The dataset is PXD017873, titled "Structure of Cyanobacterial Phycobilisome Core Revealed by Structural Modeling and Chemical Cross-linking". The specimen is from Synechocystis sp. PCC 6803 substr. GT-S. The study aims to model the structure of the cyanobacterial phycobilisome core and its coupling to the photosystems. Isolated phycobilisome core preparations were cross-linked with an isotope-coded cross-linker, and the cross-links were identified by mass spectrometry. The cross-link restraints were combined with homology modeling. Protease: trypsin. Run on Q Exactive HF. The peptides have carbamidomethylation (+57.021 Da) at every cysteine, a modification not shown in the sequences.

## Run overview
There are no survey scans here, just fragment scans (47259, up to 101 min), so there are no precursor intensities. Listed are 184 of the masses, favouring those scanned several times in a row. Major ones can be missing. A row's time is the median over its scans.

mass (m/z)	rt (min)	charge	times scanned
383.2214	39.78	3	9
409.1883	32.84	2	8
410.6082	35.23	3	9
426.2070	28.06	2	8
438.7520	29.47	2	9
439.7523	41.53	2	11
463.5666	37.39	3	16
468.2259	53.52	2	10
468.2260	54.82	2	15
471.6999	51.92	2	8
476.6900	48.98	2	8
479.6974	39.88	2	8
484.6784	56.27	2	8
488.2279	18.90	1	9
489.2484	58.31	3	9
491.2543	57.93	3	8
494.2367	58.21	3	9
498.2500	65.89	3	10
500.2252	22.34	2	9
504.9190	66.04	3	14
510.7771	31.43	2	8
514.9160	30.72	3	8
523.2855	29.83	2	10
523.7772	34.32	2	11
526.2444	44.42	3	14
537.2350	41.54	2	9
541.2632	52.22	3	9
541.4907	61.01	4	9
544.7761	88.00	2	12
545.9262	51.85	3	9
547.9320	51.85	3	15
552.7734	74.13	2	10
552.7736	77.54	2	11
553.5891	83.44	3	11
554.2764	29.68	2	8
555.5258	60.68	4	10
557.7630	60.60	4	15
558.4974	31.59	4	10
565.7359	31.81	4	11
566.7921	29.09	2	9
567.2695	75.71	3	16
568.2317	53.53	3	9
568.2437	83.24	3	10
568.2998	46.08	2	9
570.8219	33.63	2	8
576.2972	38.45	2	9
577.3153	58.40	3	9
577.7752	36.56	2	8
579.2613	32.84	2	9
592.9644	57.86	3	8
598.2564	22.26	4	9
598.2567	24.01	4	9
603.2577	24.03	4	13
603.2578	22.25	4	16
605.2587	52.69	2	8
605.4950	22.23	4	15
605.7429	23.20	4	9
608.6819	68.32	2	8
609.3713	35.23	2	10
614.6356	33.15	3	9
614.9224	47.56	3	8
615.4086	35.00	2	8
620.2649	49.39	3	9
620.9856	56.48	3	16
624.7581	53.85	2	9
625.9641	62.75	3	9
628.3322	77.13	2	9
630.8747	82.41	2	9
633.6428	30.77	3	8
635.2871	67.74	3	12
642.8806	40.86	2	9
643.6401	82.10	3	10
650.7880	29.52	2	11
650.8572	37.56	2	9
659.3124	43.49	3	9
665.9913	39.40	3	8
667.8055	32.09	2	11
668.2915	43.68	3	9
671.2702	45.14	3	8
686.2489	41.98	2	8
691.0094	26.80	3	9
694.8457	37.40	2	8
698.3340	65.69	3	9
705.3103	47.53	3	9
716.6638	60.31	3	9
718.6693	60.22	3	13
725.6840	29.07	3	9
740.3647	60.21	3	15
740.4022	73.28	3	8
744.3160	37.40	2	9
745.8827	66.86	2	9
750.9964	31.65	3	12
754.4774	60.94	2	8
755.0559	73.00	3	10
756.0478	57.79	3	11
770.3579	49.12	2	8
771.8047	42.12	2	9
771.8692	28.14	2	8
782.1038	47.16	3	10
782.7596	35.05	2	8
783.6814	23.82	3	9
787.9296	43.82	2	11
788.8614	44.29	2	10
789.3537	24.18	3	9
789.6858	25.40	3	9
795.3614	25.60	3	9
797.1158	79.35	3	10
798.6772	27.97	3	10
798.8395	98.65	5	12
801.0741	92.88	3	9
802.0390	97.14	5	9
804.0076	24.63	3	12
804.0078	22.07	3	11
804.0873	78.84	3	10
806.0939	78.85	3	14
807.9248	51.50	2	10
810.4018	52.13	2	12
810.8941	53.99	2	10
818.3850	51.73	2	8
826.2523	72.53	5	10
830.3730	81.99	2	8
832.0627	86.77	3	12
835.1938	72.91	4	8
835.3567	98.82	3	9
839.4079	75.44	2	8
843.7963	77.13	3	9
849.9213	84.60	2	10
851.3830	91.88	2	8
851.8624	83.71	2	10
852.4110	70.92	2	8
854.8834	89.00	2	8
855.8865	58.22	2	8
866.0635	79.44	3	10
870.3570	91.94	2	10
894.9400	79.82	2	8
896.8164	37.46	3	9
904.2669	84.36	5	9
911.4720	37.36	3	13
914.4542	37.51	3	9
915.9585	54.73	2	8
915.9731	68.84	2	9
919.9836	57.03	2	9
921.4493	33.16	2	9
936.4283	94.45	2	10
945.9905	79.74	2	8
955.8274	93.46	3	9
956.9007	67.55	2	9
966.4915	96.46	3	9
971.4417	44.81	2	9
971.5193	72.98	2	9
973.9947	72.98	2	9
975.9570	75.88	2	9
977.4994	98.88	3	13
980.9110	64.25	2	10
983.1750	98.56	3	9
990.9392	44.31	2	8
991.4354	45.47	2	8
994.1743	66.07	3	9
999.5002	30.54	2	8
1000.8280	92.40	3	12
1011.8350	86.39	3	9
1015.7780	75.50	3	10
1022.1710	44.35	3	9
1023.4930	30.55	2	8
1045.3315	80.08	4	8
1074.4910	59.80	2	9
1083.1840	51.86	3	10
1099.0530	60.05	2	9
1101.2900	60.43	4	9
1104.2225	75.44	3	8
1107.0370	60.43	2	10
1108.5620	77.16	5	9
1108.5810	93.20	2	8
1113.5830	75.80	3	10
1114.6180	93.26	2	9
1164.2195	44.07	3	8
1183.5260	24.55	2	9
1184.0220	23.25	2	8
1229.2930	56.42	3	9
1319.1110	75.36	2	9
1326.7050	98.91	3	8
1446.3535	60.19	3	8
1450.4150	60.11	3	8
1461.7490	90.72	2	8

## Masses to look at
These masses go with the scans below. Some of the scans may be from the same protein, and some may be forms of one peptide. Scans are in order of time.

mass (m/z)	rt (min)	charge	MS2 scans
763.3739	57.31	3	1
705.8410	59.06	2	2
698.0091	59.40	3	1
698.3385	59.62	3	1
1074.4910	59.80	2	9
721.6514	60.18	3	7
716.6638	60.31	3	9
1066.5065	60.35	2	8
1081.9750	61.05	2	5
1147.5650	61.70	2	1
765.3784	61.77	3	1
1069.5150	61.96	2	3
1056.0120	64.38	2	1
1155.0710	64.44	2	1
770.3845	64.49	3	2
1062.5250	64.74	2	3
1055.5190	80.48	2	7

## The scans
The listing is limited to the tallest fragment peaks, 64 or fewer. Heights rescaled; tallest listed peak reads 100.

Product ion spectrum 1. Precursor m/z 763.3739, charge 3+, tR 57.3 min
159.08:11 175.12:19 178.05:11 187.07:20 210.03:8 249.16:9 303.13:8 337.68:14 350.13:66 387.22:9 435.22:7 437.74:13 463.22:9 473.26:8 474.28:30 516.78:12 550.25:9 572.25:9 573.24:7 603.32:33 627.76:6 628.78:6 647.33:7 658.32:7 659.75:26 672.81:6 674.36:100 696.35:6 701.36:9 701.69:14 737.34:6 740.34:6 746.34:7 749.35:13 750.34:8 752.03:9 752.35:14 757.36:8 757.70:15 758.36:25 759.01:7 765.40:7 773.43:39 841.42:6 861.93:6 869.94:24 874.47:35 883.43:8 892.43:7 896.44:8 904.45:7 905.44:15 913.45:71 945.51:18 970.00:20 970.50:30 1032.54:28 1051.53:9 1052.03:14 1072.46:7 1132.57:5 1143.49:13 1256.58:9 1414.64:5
Best candidate: GEYLSGSQLDALSATVAEGNKR plus a sodium ion in place of a proton (+21.982 Da), site not determined
Probability: 90%
Assignments:
- 674.36: y(6)+
- 913.45: y(18)++
- 350.13: b(3)+
- 773.43: y(7)+
- 874.47: y(8)+
- 603.32: y(5)+
- 474.28: y(4)+
- 970.50: y(19)++ 13C
- 1032.54: y(10)+
- 869.94: y(17)++
- 970.00: y(19)++
- 187.07: b(2)+
- 175.12: y(1)+
- 945.51: y(9)+
- 757.70: prec-NH3+++
- 701.69: y(20)+++ 13C
- 1052.03: y(20)++ 13C
- 337.68: y(6)++
- 1143.49: b(11)+
- 437.74: y(8)++
- 516.78: y(10)++
- 159.08: a(2)+
- 701.36: y(20)+++
- 1051.53: y(20)++
- 463.22: b(4)+
- 387.22: y(7)++
- 1256.58: b(12)+
- 550.25: b(5)+
- 473.26: y(9)++
- 1072.46: b(10)+
- 904.45: y(18)-H2O++
- 435.22: a(4)+
- 841.42: y(16)++
- 1414.64: b(14)+

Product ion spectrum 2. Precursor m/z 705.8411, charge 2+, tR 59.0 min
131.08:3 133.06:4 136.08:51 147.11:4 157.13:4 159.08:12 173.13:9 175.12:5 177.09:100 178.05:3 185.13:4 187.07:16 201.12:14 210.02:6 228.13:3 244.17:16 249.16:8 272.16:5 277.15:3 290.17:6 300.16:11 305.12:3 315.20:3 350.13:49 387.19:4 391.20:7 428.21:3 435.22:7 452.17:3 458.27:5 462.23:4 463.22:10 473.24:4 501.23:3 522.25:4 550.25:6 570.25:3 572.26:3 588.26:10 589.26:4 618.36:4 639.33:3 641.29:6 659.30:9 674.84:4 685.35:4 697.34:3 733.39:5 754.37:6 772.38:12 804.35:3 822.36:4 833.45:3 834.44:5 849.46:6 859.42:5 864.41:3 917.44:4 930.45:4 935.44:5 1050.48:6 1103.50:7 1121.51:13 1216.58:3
Relative to scan 1, the neutral mass is about 877.43 Da lighter. Shared peaks include that scan's b(2)+, b(3)+, b(4)+ and b(5)+.
Best candidate: GEYLSGSQLDALSA
Probability: 99%
Assignments:
- 177.09: y(2)+
- 136.08: Y immonium
- 350.13: b(3)+
- 187.07: b(2)+
- 201.12: int. LS
- 1121.51: b(11)+
- 159.08: a(2)+
- 300.16: int. LDA
- 463.22: b(4)+
- 173.13: int. LS-CO
- 249.16: int. YL-CO
- 435.22: a(4)+
- 1103.50: b(11)-H2O+
- 290.17: y(3)+
- 550.25: b(5)+
- 1050.48: b(10)+
- 272.16: y(3)-H2O+
- 935.44: b(9)+
- 822.36: b(8)+
- 917.44: b(9)-H2O+
- 185.13: int. AL
- 589.26: b(6)-H2O+
- 387.19: int. DALS
- 930.45: y(10)-H2O+
- 157.13: int. AL-CO
- 522.25: a(5)+
- 277.15: int. YL
- 428.21: int. QLDA
- 1216.58: b(12)-H2O+
- 804.35: b(8)-H2O+

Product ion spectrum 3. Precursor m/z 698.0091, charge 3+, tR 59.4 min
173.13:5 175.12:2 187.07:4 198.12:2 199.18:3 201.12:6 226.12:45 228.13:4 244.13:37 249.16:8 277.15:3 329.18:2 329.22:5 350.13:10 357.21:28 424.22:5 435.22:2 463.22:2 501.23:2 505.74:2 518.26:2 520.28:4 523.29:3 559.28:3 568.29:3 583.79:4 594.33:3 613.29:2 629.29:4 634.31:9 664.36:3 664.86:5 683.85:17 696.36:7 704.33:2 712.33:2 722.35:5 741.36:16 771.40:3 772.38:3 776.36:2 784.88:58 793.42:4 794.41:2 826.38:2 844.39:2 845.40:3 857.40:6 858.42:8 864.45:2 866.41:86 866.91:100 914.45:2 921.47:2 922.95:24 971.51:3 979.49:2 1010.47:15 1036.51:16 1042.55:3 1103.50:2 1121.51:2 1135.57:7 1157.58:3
Best candidate: GEYLSGSQLDALSAT[Dehydrated]VAEGNK
Probability: 15%
Lower-ranked matches: GEYLSGSQLDALS[Dehydrated]ATVAEGNK (confidence 15%)
The peaks do not settle the modification site.
Assignments, assuming the first:
- 244.13: y(2)-NH3+
- 350.13: b(3)+
- 187.07: b(2)+
- 971.51: y(10)+
- 771.40: y(8)+
- 1157.58: y(12)+
- 1042.55: y(11)+
- 463.22: b(4)+
- 501.23: y(5)-NH3+
- 1103.50: b(11)-H2O+
- 518.26: y(5)+
- 435.22: a(4)+
- 1121.51: b(11)+

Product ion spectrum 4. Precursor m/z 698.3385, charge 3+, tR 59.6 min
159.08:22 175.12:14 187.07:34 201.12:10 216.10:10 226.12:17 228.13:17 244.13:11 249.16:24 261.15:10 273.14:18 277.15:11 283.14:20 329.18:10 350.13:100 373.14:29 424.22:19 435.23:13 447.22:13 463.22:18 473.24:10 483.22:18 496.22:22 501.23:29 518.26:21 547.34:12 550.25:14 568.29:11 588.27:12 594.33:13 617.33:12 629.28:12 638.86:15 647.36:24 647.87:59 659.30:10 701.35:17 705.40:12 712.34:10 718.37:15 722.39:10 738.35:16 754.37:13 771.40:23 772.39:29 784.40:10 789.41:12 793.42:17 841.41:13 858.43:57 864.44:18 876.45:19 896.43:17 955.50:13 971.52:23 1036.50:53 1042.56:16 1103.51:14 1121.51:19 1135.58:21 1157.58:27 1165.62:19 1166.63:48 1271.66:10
Best candidate: unknown

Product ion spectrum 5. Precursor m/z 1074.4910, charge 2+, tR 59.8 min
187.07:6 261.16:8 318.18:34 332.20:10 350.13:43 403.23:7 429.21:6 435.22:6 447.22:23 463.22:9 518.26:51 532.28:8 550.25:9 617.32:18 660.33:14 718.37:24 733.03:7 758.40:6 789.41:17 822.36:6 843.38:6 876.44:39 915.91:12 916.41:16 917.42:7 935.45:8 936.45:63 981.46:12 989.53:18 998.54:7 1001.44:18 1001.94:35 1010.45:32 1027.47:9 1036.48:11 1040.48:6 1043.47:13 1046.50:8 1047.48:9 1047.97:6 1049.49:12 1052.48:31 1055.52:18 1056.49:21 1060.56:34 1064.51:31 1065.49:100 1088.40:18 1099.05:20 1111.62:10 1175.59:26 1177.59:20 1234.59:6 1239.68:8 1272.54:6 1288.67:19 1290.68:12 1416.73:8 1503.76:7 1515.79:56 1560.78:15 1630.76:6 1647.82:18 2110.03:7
Best candidate: no reliable match

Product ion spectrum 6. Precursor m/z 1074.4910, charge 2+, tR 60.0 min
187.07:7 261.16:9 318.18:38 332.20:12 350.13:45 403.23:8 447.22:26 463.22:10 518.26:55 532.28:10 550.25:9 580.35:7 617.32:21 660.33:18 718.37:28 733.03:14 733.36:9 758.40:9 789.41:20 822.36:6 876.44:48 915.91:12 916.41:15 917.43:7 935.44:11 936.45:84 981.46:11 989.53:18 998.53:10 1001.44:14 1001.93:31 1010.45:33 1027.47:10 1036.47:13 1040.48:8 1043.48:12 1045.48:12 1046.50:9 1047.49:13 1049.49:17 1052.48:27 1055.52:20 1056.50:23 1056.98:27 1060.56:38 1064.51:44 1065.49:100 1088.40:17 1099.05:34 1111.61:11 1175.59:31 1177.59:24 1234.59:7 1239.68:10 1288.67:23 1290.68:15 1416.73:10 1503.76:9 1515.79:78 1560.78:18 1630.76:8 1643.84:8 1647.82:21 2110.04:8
Best candidate: no reliable match

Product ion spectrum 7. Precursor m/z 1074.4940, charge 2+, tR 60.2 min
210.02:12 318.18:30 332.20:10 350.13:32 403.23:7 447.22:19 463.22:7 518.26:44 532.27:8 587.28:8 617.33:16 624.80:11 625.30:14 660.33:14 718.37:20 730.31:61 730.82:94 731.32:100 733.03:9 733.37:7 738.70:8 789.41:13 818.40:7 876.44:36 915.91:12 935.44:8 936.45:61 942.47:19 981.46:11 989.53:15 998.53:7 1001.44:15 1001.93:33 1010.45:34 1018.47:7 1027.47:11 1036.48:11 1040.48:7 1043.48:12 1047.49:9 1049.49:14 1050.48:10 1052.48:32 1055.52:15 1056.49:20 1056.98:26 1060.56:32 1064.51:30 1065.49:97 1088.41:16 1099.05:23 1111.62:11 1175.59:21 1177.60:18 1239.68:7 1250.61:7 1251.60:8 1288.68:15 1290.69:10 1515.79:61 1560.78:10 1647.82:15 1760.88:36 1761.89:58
Best candidate: no confident match

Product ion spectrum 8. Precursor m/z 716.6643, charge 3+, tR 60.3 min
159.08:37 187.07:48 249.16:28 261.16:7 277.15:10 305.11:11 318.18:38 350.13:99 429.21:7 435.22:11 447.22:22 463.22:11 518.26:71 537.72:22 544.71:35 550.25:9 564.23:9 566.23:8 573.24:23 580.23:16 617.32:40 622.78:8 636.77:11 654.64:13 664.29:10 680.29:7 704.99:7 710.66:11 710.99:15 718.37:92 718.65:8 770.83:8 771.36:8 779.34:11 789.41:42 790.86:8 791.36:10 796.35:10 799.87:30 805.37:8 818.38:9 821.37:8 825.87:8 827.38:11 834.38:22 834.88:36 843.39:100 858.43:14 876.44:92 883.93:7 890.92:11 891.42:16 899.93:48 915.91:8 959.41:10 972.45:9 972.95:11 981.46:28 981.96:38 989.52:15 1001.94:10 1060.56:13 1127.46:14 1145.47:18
Relative to scan 2, the neutral mass is about 737.30 Da heavier. The peaks in common include that scan's b(2)+, b(3)+, b(4)+ and b(5)+.
Best candidate: GEYLSGSQLDALSATVAEGNK + a calcium ion in place of two protons (+37.947 Da) (site open)
Probability: 90%
Assignments:
- 843.39: y(17)++
- 350.13: b(3)+
- 718.37: y(7)+
- 876.44: y(9)+
- 518.26: y(5)+
- 187.07: b(2)+
- 899.93: y(18)++
- 789.41: y(8)+
- 617.32: y(6)+
- 318.18: y(3)+
- 981.96: y(19)++ 13C
- 159.08: a(2)+
- 834.88: y(17)-NH3++
- 799.87: y(16)++
- 981.46: y(19)++
- 249.16: int. YL-CO
- 447.22: y(4)+
- 834.38: y(17)-H2O++
- 891.42: y(18)-NH3++
- 710.99: prec-NH3+++
- 989.52: y(10)+
- 858.43: y(9)-H2O+
- 654.64: y(19)+++
- 1060.56: y(11)+
- 463.22: b(4)+
- 972.95: y(19)-NH3++
- 890.92: y(18)-H2O++
- 435.22: a(4)+
- 710.66: prec-H2O+++
- 277.15: int. YL
- 791.36: y(16)-NH3++
- 550.25: b(5)+
- 972.45: y(19)-H2O++
- 790.86: y(16)-H2O++
- 771.36: y(15)++
- 429.21: y(4)-H2O+
- 261.16: y(2)+

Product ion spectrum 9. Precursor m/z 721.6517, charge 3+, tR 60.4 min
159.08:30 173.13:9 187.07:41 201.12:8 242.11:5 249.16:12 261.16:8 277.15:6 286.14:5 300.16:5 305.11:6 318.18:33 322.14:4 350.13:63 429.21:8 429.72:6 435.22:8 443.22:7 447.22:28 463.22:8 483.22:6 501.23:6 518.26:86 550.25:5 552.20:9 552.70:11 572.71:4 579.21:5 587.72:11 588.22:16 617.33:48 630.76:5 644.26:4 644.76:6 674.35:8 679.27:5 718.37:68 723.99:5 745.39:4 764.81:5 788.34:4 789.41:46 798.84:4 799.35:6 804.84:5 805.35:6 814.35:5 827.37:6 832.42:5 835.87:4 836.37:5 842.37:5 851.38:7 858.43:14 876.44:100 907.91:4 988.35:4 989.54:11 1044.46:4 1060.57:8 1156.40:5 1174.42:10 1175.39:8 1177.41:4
Relative to scan 8, this peptide measures about 14.96 Da heavier. The peaks in common include that scan's y(3)+, y(4)+, y(5)+, y(6)+, y(7)+, y(8)+, y(9)+ and y(11)+.
Best candidate: GEYLSGSQLDALSATVAEGNK with an iron(III) ion in place of three protons (+52.911 Da) (unlocalised)
Probability: 90%
Assignments:
- 876.44: y(9)+
- 518.26: y(5)+
- 718.37: y(7)+
- 350.13: b(3)+
- 617.33: y(6)+
- 789.41: y(8)+
- 187.07: b(2)+
- 318.18: y(3)+
- 159.08: a(2)+
- 447.22: y(4)+
- 858.43: y(9)-H2O+
- 249.16: int. YL-CO
- 1174.42: b(11)+
- 173.13: int. LS-CO
- 435.22: a(4)+
- 201.12: int. LS
- 463.22: b(4)+
- 261.16: y(2)+
- 1060.57: y(11)+
- 429.21: y(4)-H2O+
- 277.15: int. YL
- 501.23: y(5)-NH3+
- 429.72: y(9)-H2O++
- 799.35: y(16)-NH3++ 13C
- 550.25: b(5)+
- 300.16: int. VAE
- 798.84: y(16)-NH3++
- 1044.46: y(20)-H2O++
- 322.14: a(3)+

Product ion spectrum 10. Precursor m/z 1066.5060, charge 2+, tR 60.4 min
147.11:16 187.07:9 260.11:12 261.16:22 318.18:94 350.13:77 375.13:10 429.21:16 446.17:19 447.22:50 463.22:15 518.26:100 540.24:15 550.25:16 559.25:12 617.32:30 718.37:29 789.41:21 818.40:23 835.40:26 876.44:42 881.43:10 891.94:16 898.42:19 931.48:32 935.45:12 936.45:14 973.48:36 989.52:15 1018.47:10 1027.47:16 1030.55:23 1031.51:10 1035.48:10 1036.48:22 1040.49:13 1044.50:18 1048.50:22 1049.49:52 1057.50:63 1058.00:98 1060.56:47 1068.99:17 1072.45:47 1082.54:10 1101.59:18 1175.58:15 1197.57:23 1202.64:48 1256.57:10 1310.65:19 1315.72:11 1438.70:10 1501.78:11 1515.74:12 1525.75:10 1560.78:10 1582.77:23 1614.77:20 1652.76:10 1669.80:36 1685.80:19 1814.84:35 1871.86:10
Relative to scan 1, the neutral mass is about 156.10 Da lighter. The peaks in common include scan 1's b(2)+, b(3)+, b(4)+, b(5)+, b(10)+ and b(12)+. Shifted by that mass: scan 1's y(4)+ to 318.18 (y(3)+ here), y(5)+ to 447.22 (y(4)+ here), y(6)+ to 518.26 (y(5)+ here), y(7)+ to 617.32 (y(6)+ here), y(8)+ to 718.37 (y(7)+ here).
Best candidate: GEYLSGSQLDALSATVAEGNK, carrying a sodium ion in place of a proton (+21.982 Da) at an undetermined site
Probability: 90%
Assignments:
- 518.26: y(5)+
- 1058.00: prec-NH3++
- 318.18: y(3)+
- 350.13: b(3)+
- 1057.50: prec-H2O++
- 447.22: y(4)+
- 1072.45: b(10)+
- 1060.56: y(11)+
- 876.44: y(9)+
- 973.48: y(19)++
- 1669.80: y(17)+
- 1814.84: b(18)+
- 617.32: y(6)+
- 718.37: y(7)+
- 835.40: y(17)++
- 1197.57: y(12)+
- 1582.77: y(16)+
- 261.16: y(2)+
- 789.41: y(8)+
- 1614.77: b(16)+
- 1685.80: b(17)+
- 1310.65: y(13)+
- 891.94: y(18)++
- 429.21: y(4)-H2O+
- 147.11: y(1)+
- 550.25: b(5)+
- 463.22: b(4)+
- 989.52: y(10)+
- 936.45: b(9)+ 13C
- 935.45: b(9)+
- 1256.57: b(12)+
- 1438.70: y(14)+
- 1652.76: y(17)-NH3+
- 1525.75: y(15)+
- 1871.86: b(19)+
- 187.07: b(2)+

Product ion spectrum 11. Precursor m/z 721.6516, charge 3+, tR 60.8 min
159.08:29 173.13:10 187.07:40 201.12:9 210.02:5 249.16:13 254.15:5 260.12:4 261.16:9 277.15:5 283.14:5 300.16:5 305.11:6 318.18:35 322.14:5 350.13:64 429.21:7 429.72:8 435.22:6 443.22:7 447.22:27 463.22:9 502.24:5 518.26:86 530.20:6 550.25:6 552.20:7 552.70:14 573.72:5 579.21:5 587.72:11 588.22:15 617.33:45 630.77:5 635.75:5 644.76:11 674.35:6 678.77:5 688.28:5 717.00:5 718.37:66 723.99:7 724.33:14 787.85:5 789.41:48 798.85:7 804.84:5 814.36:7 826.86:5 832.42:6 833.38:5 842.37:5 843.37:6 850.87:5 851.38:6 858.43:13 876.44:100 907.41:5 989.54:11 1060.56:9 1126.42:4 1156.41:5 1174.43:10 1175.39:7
The same precursor as scan 9 and at about the same time. Shared peaks include scan 9's y(3)+, y(4)+, y(5)+, y(6)+, y(7)+, y(8)+, y(9)+ and y(11)+.
Best candidate: GEYLSGSQLDALSATVAEGNK + an iron(III) ion in place of three protons (+52.911 Da) (site open)
Probability: 90%
Assignments:
- 876.44: y(9)+
- 518.26: y(5)+
- 718.37: y(7)+
- 350.13: b(3)+
- 789.41: y(8)+
- 617.33: y(6)+
- 187.07: b(2)+
- 318.18: y(3)+
- 159.08: a(2)+
- 447.22: y(4)+
- 249.16: int. YL-CO
- 858.43: y(9)-H2O+
- 989.54: y(10)+
- 173.13: int. LS-CO
- 1174.43: b(11)+
- 463.22: b(4)+
- 261.16: y(2)+
- 1060.56: y(11)+
- 201.12: int. LS
- 429.72: y(9)-H2O++
- 429.21: y(4)-H2O+
- 435.22: a(4)+
- 851.38: y(17)++ 13C
- 550.25: b(5)+
- 300.16: int. VAE
- 1156.41: b(11)-H2O+
- 277.15: int. YL
- 322.14: a(3)+
- 907.41: y(18)++
- 850.87: y(17)++
- 260.12: int. SAT

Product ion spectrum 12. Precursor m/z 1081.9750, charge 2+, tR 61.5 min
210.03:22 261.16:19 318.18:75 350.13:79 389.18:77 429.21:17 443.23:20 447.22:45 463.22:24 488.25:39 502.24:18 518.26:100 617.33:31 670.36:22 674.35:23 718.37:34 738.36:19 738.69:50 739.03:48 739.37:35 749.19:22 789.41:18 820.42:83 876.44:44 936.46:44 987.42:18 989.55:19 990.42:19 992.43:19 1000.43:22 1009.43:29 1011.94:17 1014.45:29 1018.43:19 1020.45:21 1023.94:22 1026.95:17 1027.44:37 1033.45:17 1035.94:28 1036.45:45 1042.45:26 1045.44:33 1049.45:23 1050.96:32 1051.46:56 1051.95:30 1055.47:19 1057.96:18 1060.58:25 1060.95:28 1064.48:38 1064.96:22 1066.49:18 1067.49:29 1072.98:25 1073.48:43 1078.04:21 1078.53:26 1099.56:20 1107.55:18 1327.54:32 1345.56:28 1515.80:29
The same neutral mass as scan 9, at another charge. The peaks in common include scan 9's y(3)+, y(4)+, y(5)+, y(6)+, y(7)+, y(8)+, y(9)+ and y(11)+.
Best candidate: GEYLSGSQLDALSATVAEGNK and an iron(III) ion in place of three protons (+52.911 Da), position not fixed by the fragments
Probability: 90%
Assignments:
- 518.26: y(5)+
- 350.13: b(3)+
- 318.18: y(3)+
- 447.22: y(4)+
- 876.44: y(9)+
- 1073.48: prec-H2O++ 13C
- 718.37: y(7)+
- 617.33: y(6)+
- 1072.98: prec-H2O++
- 1060.58: y(11)+
- 463.22: b(4)+
- 261.16: y(2)+
- 789.41: y(8)+
- 429.21: y(4)-H2O+

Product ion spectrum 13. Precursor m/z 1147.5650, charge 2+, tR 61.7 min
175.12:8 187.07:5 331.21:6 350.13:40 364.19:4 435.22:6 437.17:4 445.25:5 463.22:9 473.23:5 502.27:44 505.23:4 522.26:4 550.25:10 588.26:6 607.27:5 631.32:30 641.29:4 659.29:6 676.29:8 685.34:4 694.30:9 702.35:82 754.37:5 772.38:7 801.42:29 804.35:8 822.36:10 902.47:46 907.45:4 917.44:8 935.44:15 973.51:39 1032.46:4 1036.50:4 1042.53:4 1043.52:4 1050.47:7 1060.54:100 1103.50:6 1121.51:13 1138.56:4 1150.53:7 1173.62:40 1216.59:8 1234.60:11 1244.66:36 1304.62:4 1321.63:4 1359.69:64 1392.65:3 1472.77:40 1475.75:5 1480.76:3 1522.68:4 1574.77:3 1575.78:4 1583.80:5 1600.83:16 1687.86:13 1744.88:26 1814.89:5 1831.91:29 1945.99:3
Against scan 1, the neutral mass is about 6.02 Da heavier. Shared peaks include that scan's b(2)+, b(3)+, b(4)+, b(5)+ and y(1)+.
Best candidate: GEYLSGSQLDALSATVAEGNK[Formyl]R
Probability: 90%
Assignments:
- 1060.54: y(10)+
- 702.35: y(6)+
- 1359.69: y(13)+
- 902.47: y(8)+
- 502.27: y(4)+
- 350.13: b(3)+
- 1173.62: y(11)+
- 1472.77: y(14)+
- 973.51: y(9)+
- 1244.66: y(12)+
- 631.32: y(5)+
- 801.42: y(7)+
- 1831.91: y(18)+
- 1744.88: y(17)+
- 1600.83: y(15)+
- 935.44: b(9)+
- 1687.86: y(16)+
- 1121.51: b(11)+
- 1234.60: b(12)+
- 550.25: b(5)+
- 822.36: b(8)+
- 463.22: b(4)+
- 694.30: b(7)+
- 804.35: b(8)-H2O+
- 175.12: y(1)+
- 1216.59: b(12)-H2O+
- 917.44: b(9)-H2O+
- 676.29: b(7)-H2O+
- 1050.47: b(10)+
- 435.22: a(4)+
- 331.21: y(2)+
- 1103.50: b(11)-H2O+
- 445.25: y(3)+
- 1583.80: y(15)-NH3+
- 1814.89: y(18)-NH3+
- 607.27: b(6)+
- 187.07: b(2)+
- 1043.52: y(10)-H2O+ 13C
- 1138.56: prec-H2O++
- 1042.53: y(10)-H2O+
- 522.26: a(5)+
- 1032.46: b(10)-H2O+
- 1575.78: b(16)-H2O+ 13C
- 1321.63: b(13)+
- 364.19: int. YLS
- 907.45: y(18)-H2O++
- 1574.77: b(16)-H2O+
- 1392.65: b(14)+

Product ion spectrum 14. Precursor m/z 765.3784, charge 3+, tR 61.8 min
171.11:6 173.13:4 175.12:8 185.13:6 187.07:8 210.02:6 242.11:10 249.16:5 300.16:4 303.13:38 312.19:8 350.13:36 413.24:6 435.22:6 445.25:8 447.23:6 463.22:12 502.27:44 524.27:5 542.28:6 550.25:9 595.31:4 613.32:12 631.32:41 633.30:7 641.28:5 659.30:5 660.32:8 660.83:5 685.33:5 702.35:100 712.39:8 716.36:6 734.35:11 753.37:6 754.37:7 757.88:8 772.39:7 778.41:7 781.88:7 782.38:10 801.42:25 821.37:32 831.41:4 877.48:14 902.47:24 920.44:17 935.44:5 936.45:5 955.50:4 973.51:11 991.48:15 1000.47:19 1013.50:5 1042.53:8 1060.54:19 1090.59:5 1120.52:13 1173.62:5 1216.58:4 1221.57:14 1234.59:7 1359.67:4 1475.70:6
Same neutral mass as scan 13, in a different charge state and at about the same time. Recurring here: scan 13's y(5)+, y(6)+, y(7)+, y(8)+, y(9)+, y(10)+, y(11)+ and y(13)+.
Best candidate: GEYLSGSQLDALSATVAEGNK[Formyl]R
Probability: 90%
Assignments:
- 702.35: y(6)+
- 502.27: y(4)+
- 631.32: y(5)+
- 350.13: b(3)+
- 801.42: y(7)+
- 902.47: y(8)+
- 1060.54: y(10)+
- 463.22: b(4)+
- 973.51: y(9)+
- 550.25: b(5)+
- 187.07: b(2)+
- 1042.53: y(10)-H2O+
- 175.12: y(1)+
- 445.25: y(3)+
- 1234.59: b(12)+
- 435.22: a(4)+
- 413.24: int. LDAL
- 171.11: int. VA
- 185.13: int. AL
- 1475.70: b(15)-H2O+
- 936.45: b(9)+ 13C
- 935.44: b(9)+
- 1173.62: y(11)+
- 955.50: y(9)-H2O+
- 1359.67: y(13)+
- 1216.58: b(12)-H2O+
- 300.16: int. LDA

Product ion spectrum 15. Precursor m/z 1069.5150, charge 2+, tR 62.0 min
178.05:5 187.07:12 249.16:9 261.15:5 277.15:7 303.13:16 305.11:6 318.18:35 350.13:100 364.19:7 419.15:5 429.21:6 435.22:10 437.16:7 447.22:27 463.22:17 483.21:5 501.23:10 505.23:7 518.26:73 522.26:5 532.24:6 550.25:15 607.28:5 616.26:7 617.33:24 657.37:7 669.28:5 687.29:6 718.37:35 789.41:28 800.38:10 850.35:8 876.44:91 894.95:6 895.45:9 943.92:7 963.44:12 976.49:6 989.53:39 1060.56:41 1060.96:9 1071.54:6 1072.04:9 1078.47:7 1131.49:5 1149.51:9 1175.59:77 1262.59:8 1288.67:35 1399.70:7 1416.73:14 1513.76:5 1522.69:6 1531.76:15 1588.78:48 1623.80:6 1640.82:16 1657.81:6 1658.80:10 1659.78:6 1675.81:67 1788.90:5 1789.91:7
Relative to scan 14, this peptide measures about 156.10 Da lighter. Recurring here: scan 14's b(2)+, b(3)+, b(4)+ and b(5)+.
Best candidate: GEYLSGS[Formyl]QLDALSATVAEGNK
Probability: 90%
Assignments:
- 350.13: b(3)+
- 876.44: y(9)+
- 1175.59: y(12)+
- 518.26: y(5)+
- 1675.81: y(17)+
- 1588.78: y(16)+
- 1060.56: y(11)+
- 989.53: y(10)+
- 318.18: y(3)+
- 1288.67: y(13)+
- 718.37: y(7)+
- 789.41: y(8)+
- 447.22: y(4)+
- 617.33: y(6)+
- 463.22: b(4)+
- 1531.76: y(15)+
- 550.25: b(5)+
- 1416.73: y(14)+
- 963.44: b(9)+
- 187.07: b(2)+
- 1658.80: y(17)-H2O+ 13C
- 435.22: a(4)+
- 501.23: y(5)-NH3+
- 249.16: int. YL-CO
- 1149.51: b(11)+
- 895.45: y(18)++ 13C
- 1262.59: b(12)+
- 850.35: b(8)+
- 277.15: int. YL
- 1399.70: y(14)-NH3+
- 364.19: int. YLS
- 1078.47: b(10)+
- 1789.91: y(18)+ 13C
- 532.24: b(5)-H2O+
- 976.49: y(19)++
- 1657.81: y(17)-H2O+
- 429.21: y(4)-H2O+
- 894.95: y(18)++
- 1788.90: y(18)+
- 261.15: y(2)+
- 607.28: b(6)+
- 522.26: a(5)+
- 1513.76: y(15)-H2O+
- 1131.49: b(11)-H2O+

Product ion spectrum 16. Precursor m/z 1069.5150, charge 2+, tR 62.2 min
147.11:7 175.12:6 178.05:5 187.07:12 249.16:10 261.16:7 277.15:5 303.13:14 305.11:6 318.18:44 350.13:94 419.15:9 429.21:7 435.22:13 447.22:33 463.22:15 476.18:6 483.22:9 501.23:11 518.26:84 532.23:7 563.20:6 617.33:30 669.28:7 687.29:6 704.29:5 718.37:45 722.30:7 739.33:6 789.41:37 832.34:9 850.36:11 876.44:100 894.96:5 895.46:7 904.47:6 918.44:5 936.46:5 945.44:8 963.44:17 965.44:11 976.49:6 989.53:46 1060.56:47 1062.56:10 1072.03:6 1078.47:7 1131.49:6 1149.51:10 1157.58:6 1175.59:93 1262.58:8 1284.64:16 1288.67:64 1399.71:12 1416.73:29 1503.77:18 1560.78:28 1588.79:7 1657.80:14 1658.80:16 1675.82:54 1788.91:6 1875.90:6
The same precursor as scan 15 and at about the same time. A modification may sit on another residue here, which would move the fragments between the two sites. Recurring here: that scan's y(11)+, y(12)+, y(13)+, y(14)+, y(17)+, y(18)+, y(18)++ and y(19)++.
Best candidate: GEYLS[Formyl]GSQLDALSATVAEGNK
Probability: 85%
Assignments:
- 876.44: y(9)+
- 350.13: b(3)+
- 1175.59: y(12)+
- 518.26: y(5)+
- 1288.67: y(13)+
- 1675.82: y(17)+
- 1060.56: y(11)+
- 989.53: y(10)+
- 718.37: y(7)+
- 318.18: y(3)+
- 789.41: y(8)+
- 447.22: y(4)+
- 617.33: y(6)+
- 1416.73: y(14)+
- 1560.78: y(16)+
- 1503.77: y(15)+
- 963.44: b(9)+
- 1658.80: y(17)-NH3+
- 463.22: b(4)+
- 1657.80: y(17)-H2O+
- 435.22: a(4)+
- 187.07: b(2)+
- 1399.71: y(14)-NH3+
- 501.23: y(5)-NH3+
- 850.36: b(8)+
- 249.16: int. YL-CO
- 1149.51: b(11)+
- 832.34: b(8)-H2O+
- 945.44: b(9)-H2O+
- 1262.58: b(12)+
- 429.21: y(4)-H2O+
- 261.16: y(2)+
- 147.11: y(1)+
- 1078.47: b(10)+
- 722.30: b(7)+
- 895.46: y(18)++ 13C
- 976.49: y(19)++
- 1157.58: y(12)-H2O+
- 1788.91: y(18)+
- 1131.49: b(11)-H2O+
- 704.29: b(7)-H2O+
- 894.96: y(18)++
- 277.15: int. YL

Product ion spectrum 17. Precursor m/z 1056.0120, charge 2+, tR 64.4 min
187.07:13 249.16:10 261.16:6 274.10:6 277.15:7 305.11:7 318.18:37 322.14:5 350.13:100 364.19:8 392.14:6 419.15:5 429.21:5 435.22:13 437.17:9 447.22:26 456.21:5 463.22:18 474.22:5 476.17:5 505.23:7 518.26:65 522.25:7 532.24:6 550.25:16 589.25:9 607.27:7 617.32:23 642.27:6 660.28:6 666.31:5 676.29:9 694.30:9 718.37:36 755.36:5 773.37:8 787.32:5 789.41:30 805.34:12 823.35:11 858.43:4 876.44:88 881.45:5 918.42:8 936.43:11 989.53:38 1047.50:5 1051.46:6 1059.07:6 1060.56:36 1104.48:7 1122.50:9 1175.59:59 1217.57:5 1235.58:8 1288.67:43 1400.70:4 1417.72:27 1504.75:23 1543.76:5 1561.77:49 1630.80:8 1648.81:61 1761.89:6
Relative to scan 10, the neutral mass is about 20.99 Da lighter. The peaks in common include that scan's y(4)+, y(5)+, y(6)+, y(7)+, y(8)+, y(9)+, y(10)+ and y(11)+. Shifted by that mass: that scan's b(10)+ to 1051.46, b(12)+ to 1235.58, y(14)+ to 1417.72, y(15)+ to 1504.75, y(16)+ to 1561.77.
Best candidate: GEYLSGSQ[Deamidated]LDALSATVAEGNK
Probability: 99%
Assignments:
- 350.13: b(3)+
- 876.44: y(9)+
- 518.26: y(5)+
- 1648.81: y(17)+
- 1175.59: y(12)+
- 1561.77: y(16)+
- 1288.67: y(13)+
- 989.53: y(10)+
- 318.18: y(3)+
- 1060.56: y(11)+
- 718.37: y(7)+
- 789.41: y(8)+
- 1417.72: y(14)+
- 447.22: y(4)+
- 617.32: y(6)+
- 1504.75: y(15)+
- 463.22: b(4)+
- 550.25: b(5)+
- 435.22: a(4)+
- 187.07: b(2)+
- 805.34: b(8)-H2O+
- 936.43: b(9)+
- 823.35: b(8)+
- 249.16: int. YL-CO
- 1122.50: b(11)+
- 694.30: b(7)+
- 676.29: b(7)-H2O+
- 918.42: b(9)-H2O+
- 1630.80: y(17)-H2O+
- 364.19: int. YLS
- 1235.58: b(12)+
- 522.25: a(5)+
- 607.27: b(6)+
- 1104.48: b(11)-H2O+
- 277.15: int. YL
- 532.24: b(5)-H2O+
- 274.10: int. GSQ[Deamidated]
- 1051.46: b(10)+
- 261.16: y(2)+
- 1761.89: y(18)+
- 1047.50: prec-NH3++
- 881.45: y(18)++
- 1543.76: y(16)-H2O+
- 429.21: y(4)-H2O+
- 1217.57: b(12)-H2O+
- 322.14: a(3)+
- 666.31: a(7)+
- 1400.70: y(14)-NH3+
- 858.43: y(9)-H2O+

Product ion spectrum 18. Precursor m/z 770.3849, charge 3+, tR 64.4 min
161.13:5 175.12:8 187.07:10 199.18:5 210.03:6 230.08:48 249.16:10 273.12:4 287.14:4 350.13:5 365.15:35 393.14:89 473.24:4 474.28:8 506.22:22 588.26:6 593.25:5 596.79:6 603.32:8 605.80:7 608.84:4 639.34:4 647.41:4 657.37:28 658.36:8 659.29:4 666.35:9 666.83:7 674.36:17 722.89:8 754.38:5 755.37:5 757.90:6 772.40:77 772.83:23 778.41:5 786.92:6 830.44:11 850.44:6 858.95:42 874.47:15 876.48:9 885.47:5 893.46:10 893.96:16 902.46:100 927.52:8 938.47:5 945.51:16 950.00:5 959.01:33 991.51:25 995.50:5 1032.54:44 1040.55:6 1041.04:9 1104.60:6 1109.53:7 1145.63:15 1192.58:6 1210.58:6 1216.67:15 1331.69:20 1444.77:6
Relative to scan 1, the neutral mass is about 21.03 Da heavier. Shared peaks include scan 1's y(1)+, y(4)+, y(5)+, y(6)+, y(8)+, y(9)+ and y(10)+.
Best candidate: [Carbamyl]-GEYLSGSQLDALSATVAEGNKR
Probability: 85%
Assignments:
- 902.46: y(18)++
- 393.14: b(3)+
- 230.08: b(2)+
- 1032.54: y(10)+
- 858.95: y(17)++
- 365.15: a(3)+
- 959.01: y(19)++
- 506.22: b(4)+
- 1331.69: y(13)+
- 674.36: y(6)+
- 893.96: y(18)-NH3++
- 945.51: y(9)+
- 874.47: y(8)+
- 1216.67: y(12)+
- 1145.63: y(11)+
- 830.44: y(16)++
- 893.46: y(18)-H2O++
- 187.07: int. DA
- 666.35: y(13)++
- 175.12: y(1)+
- 474.28: y(4)+
- 722.89: y(14)++
- 603.32: y(5)+
- 786.92: y(15)++
- 1444.77: y(14)+
- 950.00: y(19)-H2O++
- 593.25: b(5)+
- 778.41: y(15)-NH3++
- 273.12: int. GSQ
- 608.84: y(12)++

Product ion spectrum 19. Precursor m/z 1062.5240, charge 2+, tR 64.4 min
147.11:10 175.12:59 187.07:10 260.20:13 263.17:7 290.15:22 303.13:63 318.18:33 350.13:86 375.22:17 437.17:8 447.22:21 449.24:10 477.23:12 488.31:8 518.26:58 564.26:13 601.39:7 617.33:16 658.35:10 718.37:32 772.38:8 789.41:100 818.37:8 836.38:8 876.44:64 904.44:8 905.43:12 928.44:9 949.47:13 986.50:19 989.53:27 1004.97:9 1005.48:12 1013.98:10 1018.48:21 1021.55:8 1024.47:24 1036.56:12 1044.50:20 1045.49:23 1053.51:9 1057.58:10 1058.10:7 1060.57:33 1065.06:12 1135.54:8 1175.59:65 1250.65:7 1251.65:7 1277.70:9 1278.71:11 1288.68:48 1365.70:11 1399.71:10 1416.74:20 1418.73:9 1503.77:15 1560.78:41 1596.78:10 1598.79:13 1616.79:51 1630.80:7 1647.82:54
Best candidate: unknown

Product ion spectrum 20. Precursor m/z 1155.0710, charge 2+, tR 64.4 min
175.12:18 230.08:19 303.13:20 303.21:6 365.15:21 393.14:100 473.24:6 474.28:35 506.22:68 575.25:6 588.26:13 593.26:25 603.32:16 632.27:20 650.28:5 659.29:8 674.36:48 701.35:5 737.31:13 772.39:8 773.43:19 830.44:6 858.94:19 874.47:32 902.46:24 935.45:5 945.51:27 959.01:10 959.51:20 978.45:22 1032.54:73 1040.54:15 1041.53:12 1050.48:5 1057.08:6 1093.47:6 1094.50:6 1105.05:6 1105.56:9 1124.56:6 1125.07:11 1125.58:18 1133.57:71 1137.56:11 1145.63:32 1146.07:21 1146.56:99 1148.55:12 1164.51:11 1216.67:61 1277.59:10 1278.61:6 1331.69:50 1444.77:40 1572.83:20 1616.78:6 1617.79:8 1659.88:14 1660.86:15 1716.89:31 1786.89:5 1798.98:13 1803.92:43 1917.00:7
The same neutral mass as scan 18, at another charge and at about the same time. Recurring here: that scan's y(11)+, y(12)+, y(13)+, y(14)+, y(16)++, y(17)++, y(18)++ and y(19)++.
Best candidate: [Carbamyl]-GEYLSGSQLDALSATVAEGNKR
Probability: 90%
Assignments:
- 393.14: b(3)+
- 1146.56: prec-NH3++
- 1032.54: y(10)+
- 506.22: b(4)+
- 1216.67: y(12)+
- 1331.69: y(13)+
- 674.36: y(6)+
- 1803.92: y(18)+
- 1444.77: y(14)+
- 474.28: y(4)+
- 874.47: y(8)+
- 1145.63: y(11)+
- 1716.89: y(17)+
- 945.51: y(9)+
- 593.26: b(5)+
- 902.46: y(18)++
- 978.45: b(9)+
- 365.15: a(3)+
- 1146.07: prec-H2O++
- 959.51: y(19)++ 13C
- 632.27: b(6)-H2O+
- 1572.83: y(15)+
- 858.94: y(17)++
- 773.43: y(7)+
- 230.08: b(2)+
- 175.12: y(1)+
- 603.32: y(5)+
- 1040.54: y(20)++
- 1659.88: y(16)+
- 737.31: b(7)+
- 1164.51: b(11)+
- 959.01: y(19)++
- 1277.59: b(12)+
- 1105.56: y(21)++ 13C
- 1617.79: b(16)-H2O+
- 1917.00: y(19)+
- 830.44: y(16)++
- 575.25: b(5)-H2O+
- 1093.47: b(10)+
- 303.21: y(2)+
- 1105.05: y(21)++
- 1786.89: y(18)-NH3+
- 650.28: b(6)+

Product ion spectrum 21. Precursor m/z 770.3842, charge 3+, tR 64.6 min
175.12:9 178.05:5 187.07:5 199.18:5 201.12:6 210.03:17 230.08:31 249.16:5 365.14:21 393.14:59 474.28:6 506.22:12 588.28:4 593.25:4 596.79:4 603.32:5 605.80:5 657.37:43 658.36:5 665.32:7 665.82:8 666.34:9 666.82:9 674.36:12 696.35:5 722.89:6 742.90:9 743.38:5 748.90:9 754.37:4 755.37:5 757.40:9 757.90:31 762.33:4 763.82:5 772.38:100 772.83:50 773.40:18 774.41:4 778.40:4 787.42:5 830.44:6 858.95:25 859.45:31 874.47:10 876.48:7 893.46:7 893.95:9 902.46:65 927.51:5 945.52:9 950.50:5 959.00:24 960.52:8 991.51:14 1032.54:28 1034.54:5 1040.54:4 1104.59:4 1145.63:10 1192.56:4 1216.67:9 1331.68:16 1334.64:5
The same precursor as scan 18 and at about the same time. Recurring here: scan 18's y(11)+, y(12)+, y(13)+, y(14)++, y(16)++, y(17)++, y(18)++ and y(19)++.
Best candidate: [Carbamyl]-GEYLSGSQLDALSATVAEGNKR
Probability: 85%
Assignments:
- 902.46: y(18)++
- 393.14: b(3)+
- 859.45: y(17)++ 13C
- 230.08: b(2)+
- 1032.54: y(10)+
- 858.95: y(17)++
- 959.00: y(19)++
- 365.14: a(3)+
- 1331.68: y(13)+
- 674.36: y(6)+
- 1145.63: y(11)+
- 874.47: y(8)+
- 175.12: y(1)+
- 893.95: y(18)-NH3++
- 945.52: y(9)+
- 1216.67: y(12)+
- 893.46: y(18)-H2O++
- 830.44: y(16)++
- 201.12: int. LS
- 722.89: y(14)++
- 474.28: y(4)+
- 603.32: y(5)+
- 187.07: int. DA
- 950.50: y(19)-NH3++
- 927.51: y(9)-H2O+
- 778.40: y(15)-NH3++
- 593.25: b(5)+
- 1040.54: y(20)++

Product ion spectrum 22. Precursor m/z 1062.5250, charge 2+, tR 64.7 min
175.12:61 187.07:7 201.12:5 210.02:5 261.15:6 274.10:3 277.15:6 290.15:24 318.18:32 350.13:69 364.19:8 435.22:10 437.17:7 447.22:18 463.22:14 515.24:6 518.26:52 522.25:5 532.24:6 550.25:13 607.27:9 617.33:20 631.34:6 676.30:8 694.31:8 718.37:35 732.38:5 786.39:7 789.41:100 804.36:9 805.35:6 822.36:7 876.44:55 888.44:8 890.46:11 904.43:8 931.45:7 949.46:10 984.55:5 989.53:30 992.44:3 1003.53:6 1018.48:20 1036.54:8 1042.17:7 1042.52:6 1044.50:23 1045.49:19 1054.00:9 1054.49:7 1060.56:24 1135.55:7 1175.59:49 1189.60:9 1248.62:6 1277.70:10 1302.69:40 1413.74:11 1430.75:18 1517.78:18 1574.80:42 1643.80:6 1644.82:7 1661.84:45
Best candidate: no peptide assigned

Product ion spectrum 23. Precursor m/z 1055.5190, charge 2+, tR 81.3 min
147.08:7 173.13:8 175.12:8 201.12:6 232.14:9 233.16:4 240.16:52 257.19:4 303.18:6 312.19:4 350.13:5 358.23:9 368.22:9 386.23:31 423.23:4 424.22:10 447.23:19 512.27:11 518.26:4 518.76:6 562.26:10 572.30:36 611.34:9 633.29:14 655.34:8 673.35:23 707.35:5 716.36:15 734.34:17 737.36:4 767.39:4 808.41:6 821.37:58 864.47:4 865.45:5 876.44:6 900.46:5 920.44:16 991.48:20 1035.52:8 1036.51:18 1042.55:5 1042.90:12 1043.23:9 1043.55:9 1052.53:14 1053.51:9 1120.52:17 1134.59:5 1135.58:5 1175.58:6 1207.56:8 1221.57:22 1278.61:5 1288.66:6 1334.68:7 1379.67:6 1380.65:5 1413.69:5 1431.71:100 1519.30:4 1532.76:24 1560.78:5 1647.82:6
Compared with scan 17, the neutral mass is about 0.99 Da lighter. Recurring here: that scan's b(3)+, y(5)+, y(9)+, y(12)+ and y(13)+. Shifted by that mass: scan 17's y(16)+ to 1560.78, y(17)+ to 1647.82.
Best candidate: GEYLSGSQLDALSATVAEGNK
Probability: 90%
Assignments:
- 1043.55: y(11)-NH3+
- 876.44: y(9)+
- 1647.82: y(17)+
- 1175.58: y(12)+
- 1288.66: y(13)+
- 1042.55: y(11)-H2O+
- 1560.78: y(16)+
- 350.13: b(3)+
- 518.26: y(5)+

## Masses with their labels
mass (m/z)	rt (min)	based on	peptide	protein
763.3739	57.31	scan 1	GEYLSGSQLDALSATVAEGNKR with a sodium ion in place of a proton (+21.982 Da) (unlocalised)	cpcB
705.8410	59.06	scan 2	GEYLSGSQLDALSA	cpcB
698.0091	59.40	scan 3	GEYLSGSQLDALSAT[Dehydrated]VAEGNK (only a guess)	cpcB, if the peptide is right
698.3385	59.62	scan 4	unassigned	-
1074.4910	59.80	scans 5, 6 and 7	unassigned	-
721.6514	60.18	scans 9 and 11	GEYLSGSQLDALSATVAEGNK + an iron(III) ion in place of three protons (+52.911 Da) (site open)	cpcB
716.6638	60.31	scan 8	GEYLSGSQLDALSATVAEGNK with a calcium ion in place of two protons (+37.947 Da) (unlocalised)	cpcB
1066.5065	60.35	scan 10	GEYLSGSQLDALSATVAEGNK and a sodium ion in place of a proton (+21.982 Da), position not fixed by the fragments	cpcB
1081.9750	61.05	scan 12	GEYLSGSQLDALSATVAEGNK with an iron(III) ion in place of three protons (+52.911 Da) (unlocalised)	cpcB
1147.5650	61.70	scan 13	GEYLSGSQLDALSATVAEGNK[Formyl]R	cpcB
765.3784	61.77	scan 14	GEYLSGSQLDALSATVAEGNK[Formyl]R	cpcB
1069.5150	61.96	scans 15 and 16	GEYLSGS[Formyl]QLDALSATVAEGNK	cpcB
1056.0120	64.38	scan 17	GEYLSGSQ[Deamidated]LDALSATVAEGNK	cpcB
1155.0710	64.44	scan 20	[Carbamyl]-GEYLSGSQLDALSATVAEGNKR	cpcB
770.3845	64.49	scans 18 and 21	[Carbamyl]-GEYLSGSQLDALSATVAEGNKR	cpcB
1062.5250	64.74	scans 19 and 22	unassigned	-
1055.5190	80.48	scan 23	GEYLSGSQLDALSATVAEGNK	cpcB

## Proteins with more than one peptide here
- Scans 1, 2, 8, 9, 10, 11, 12, 13, 14, 15, 16, 17, 18, 20, 21 and 23: 3 peptides of C-phycocyanin beta subunit (cpcB, Q54714). These scans cover residues 16-37 of its 172 residues. Scan 3 may belong here too.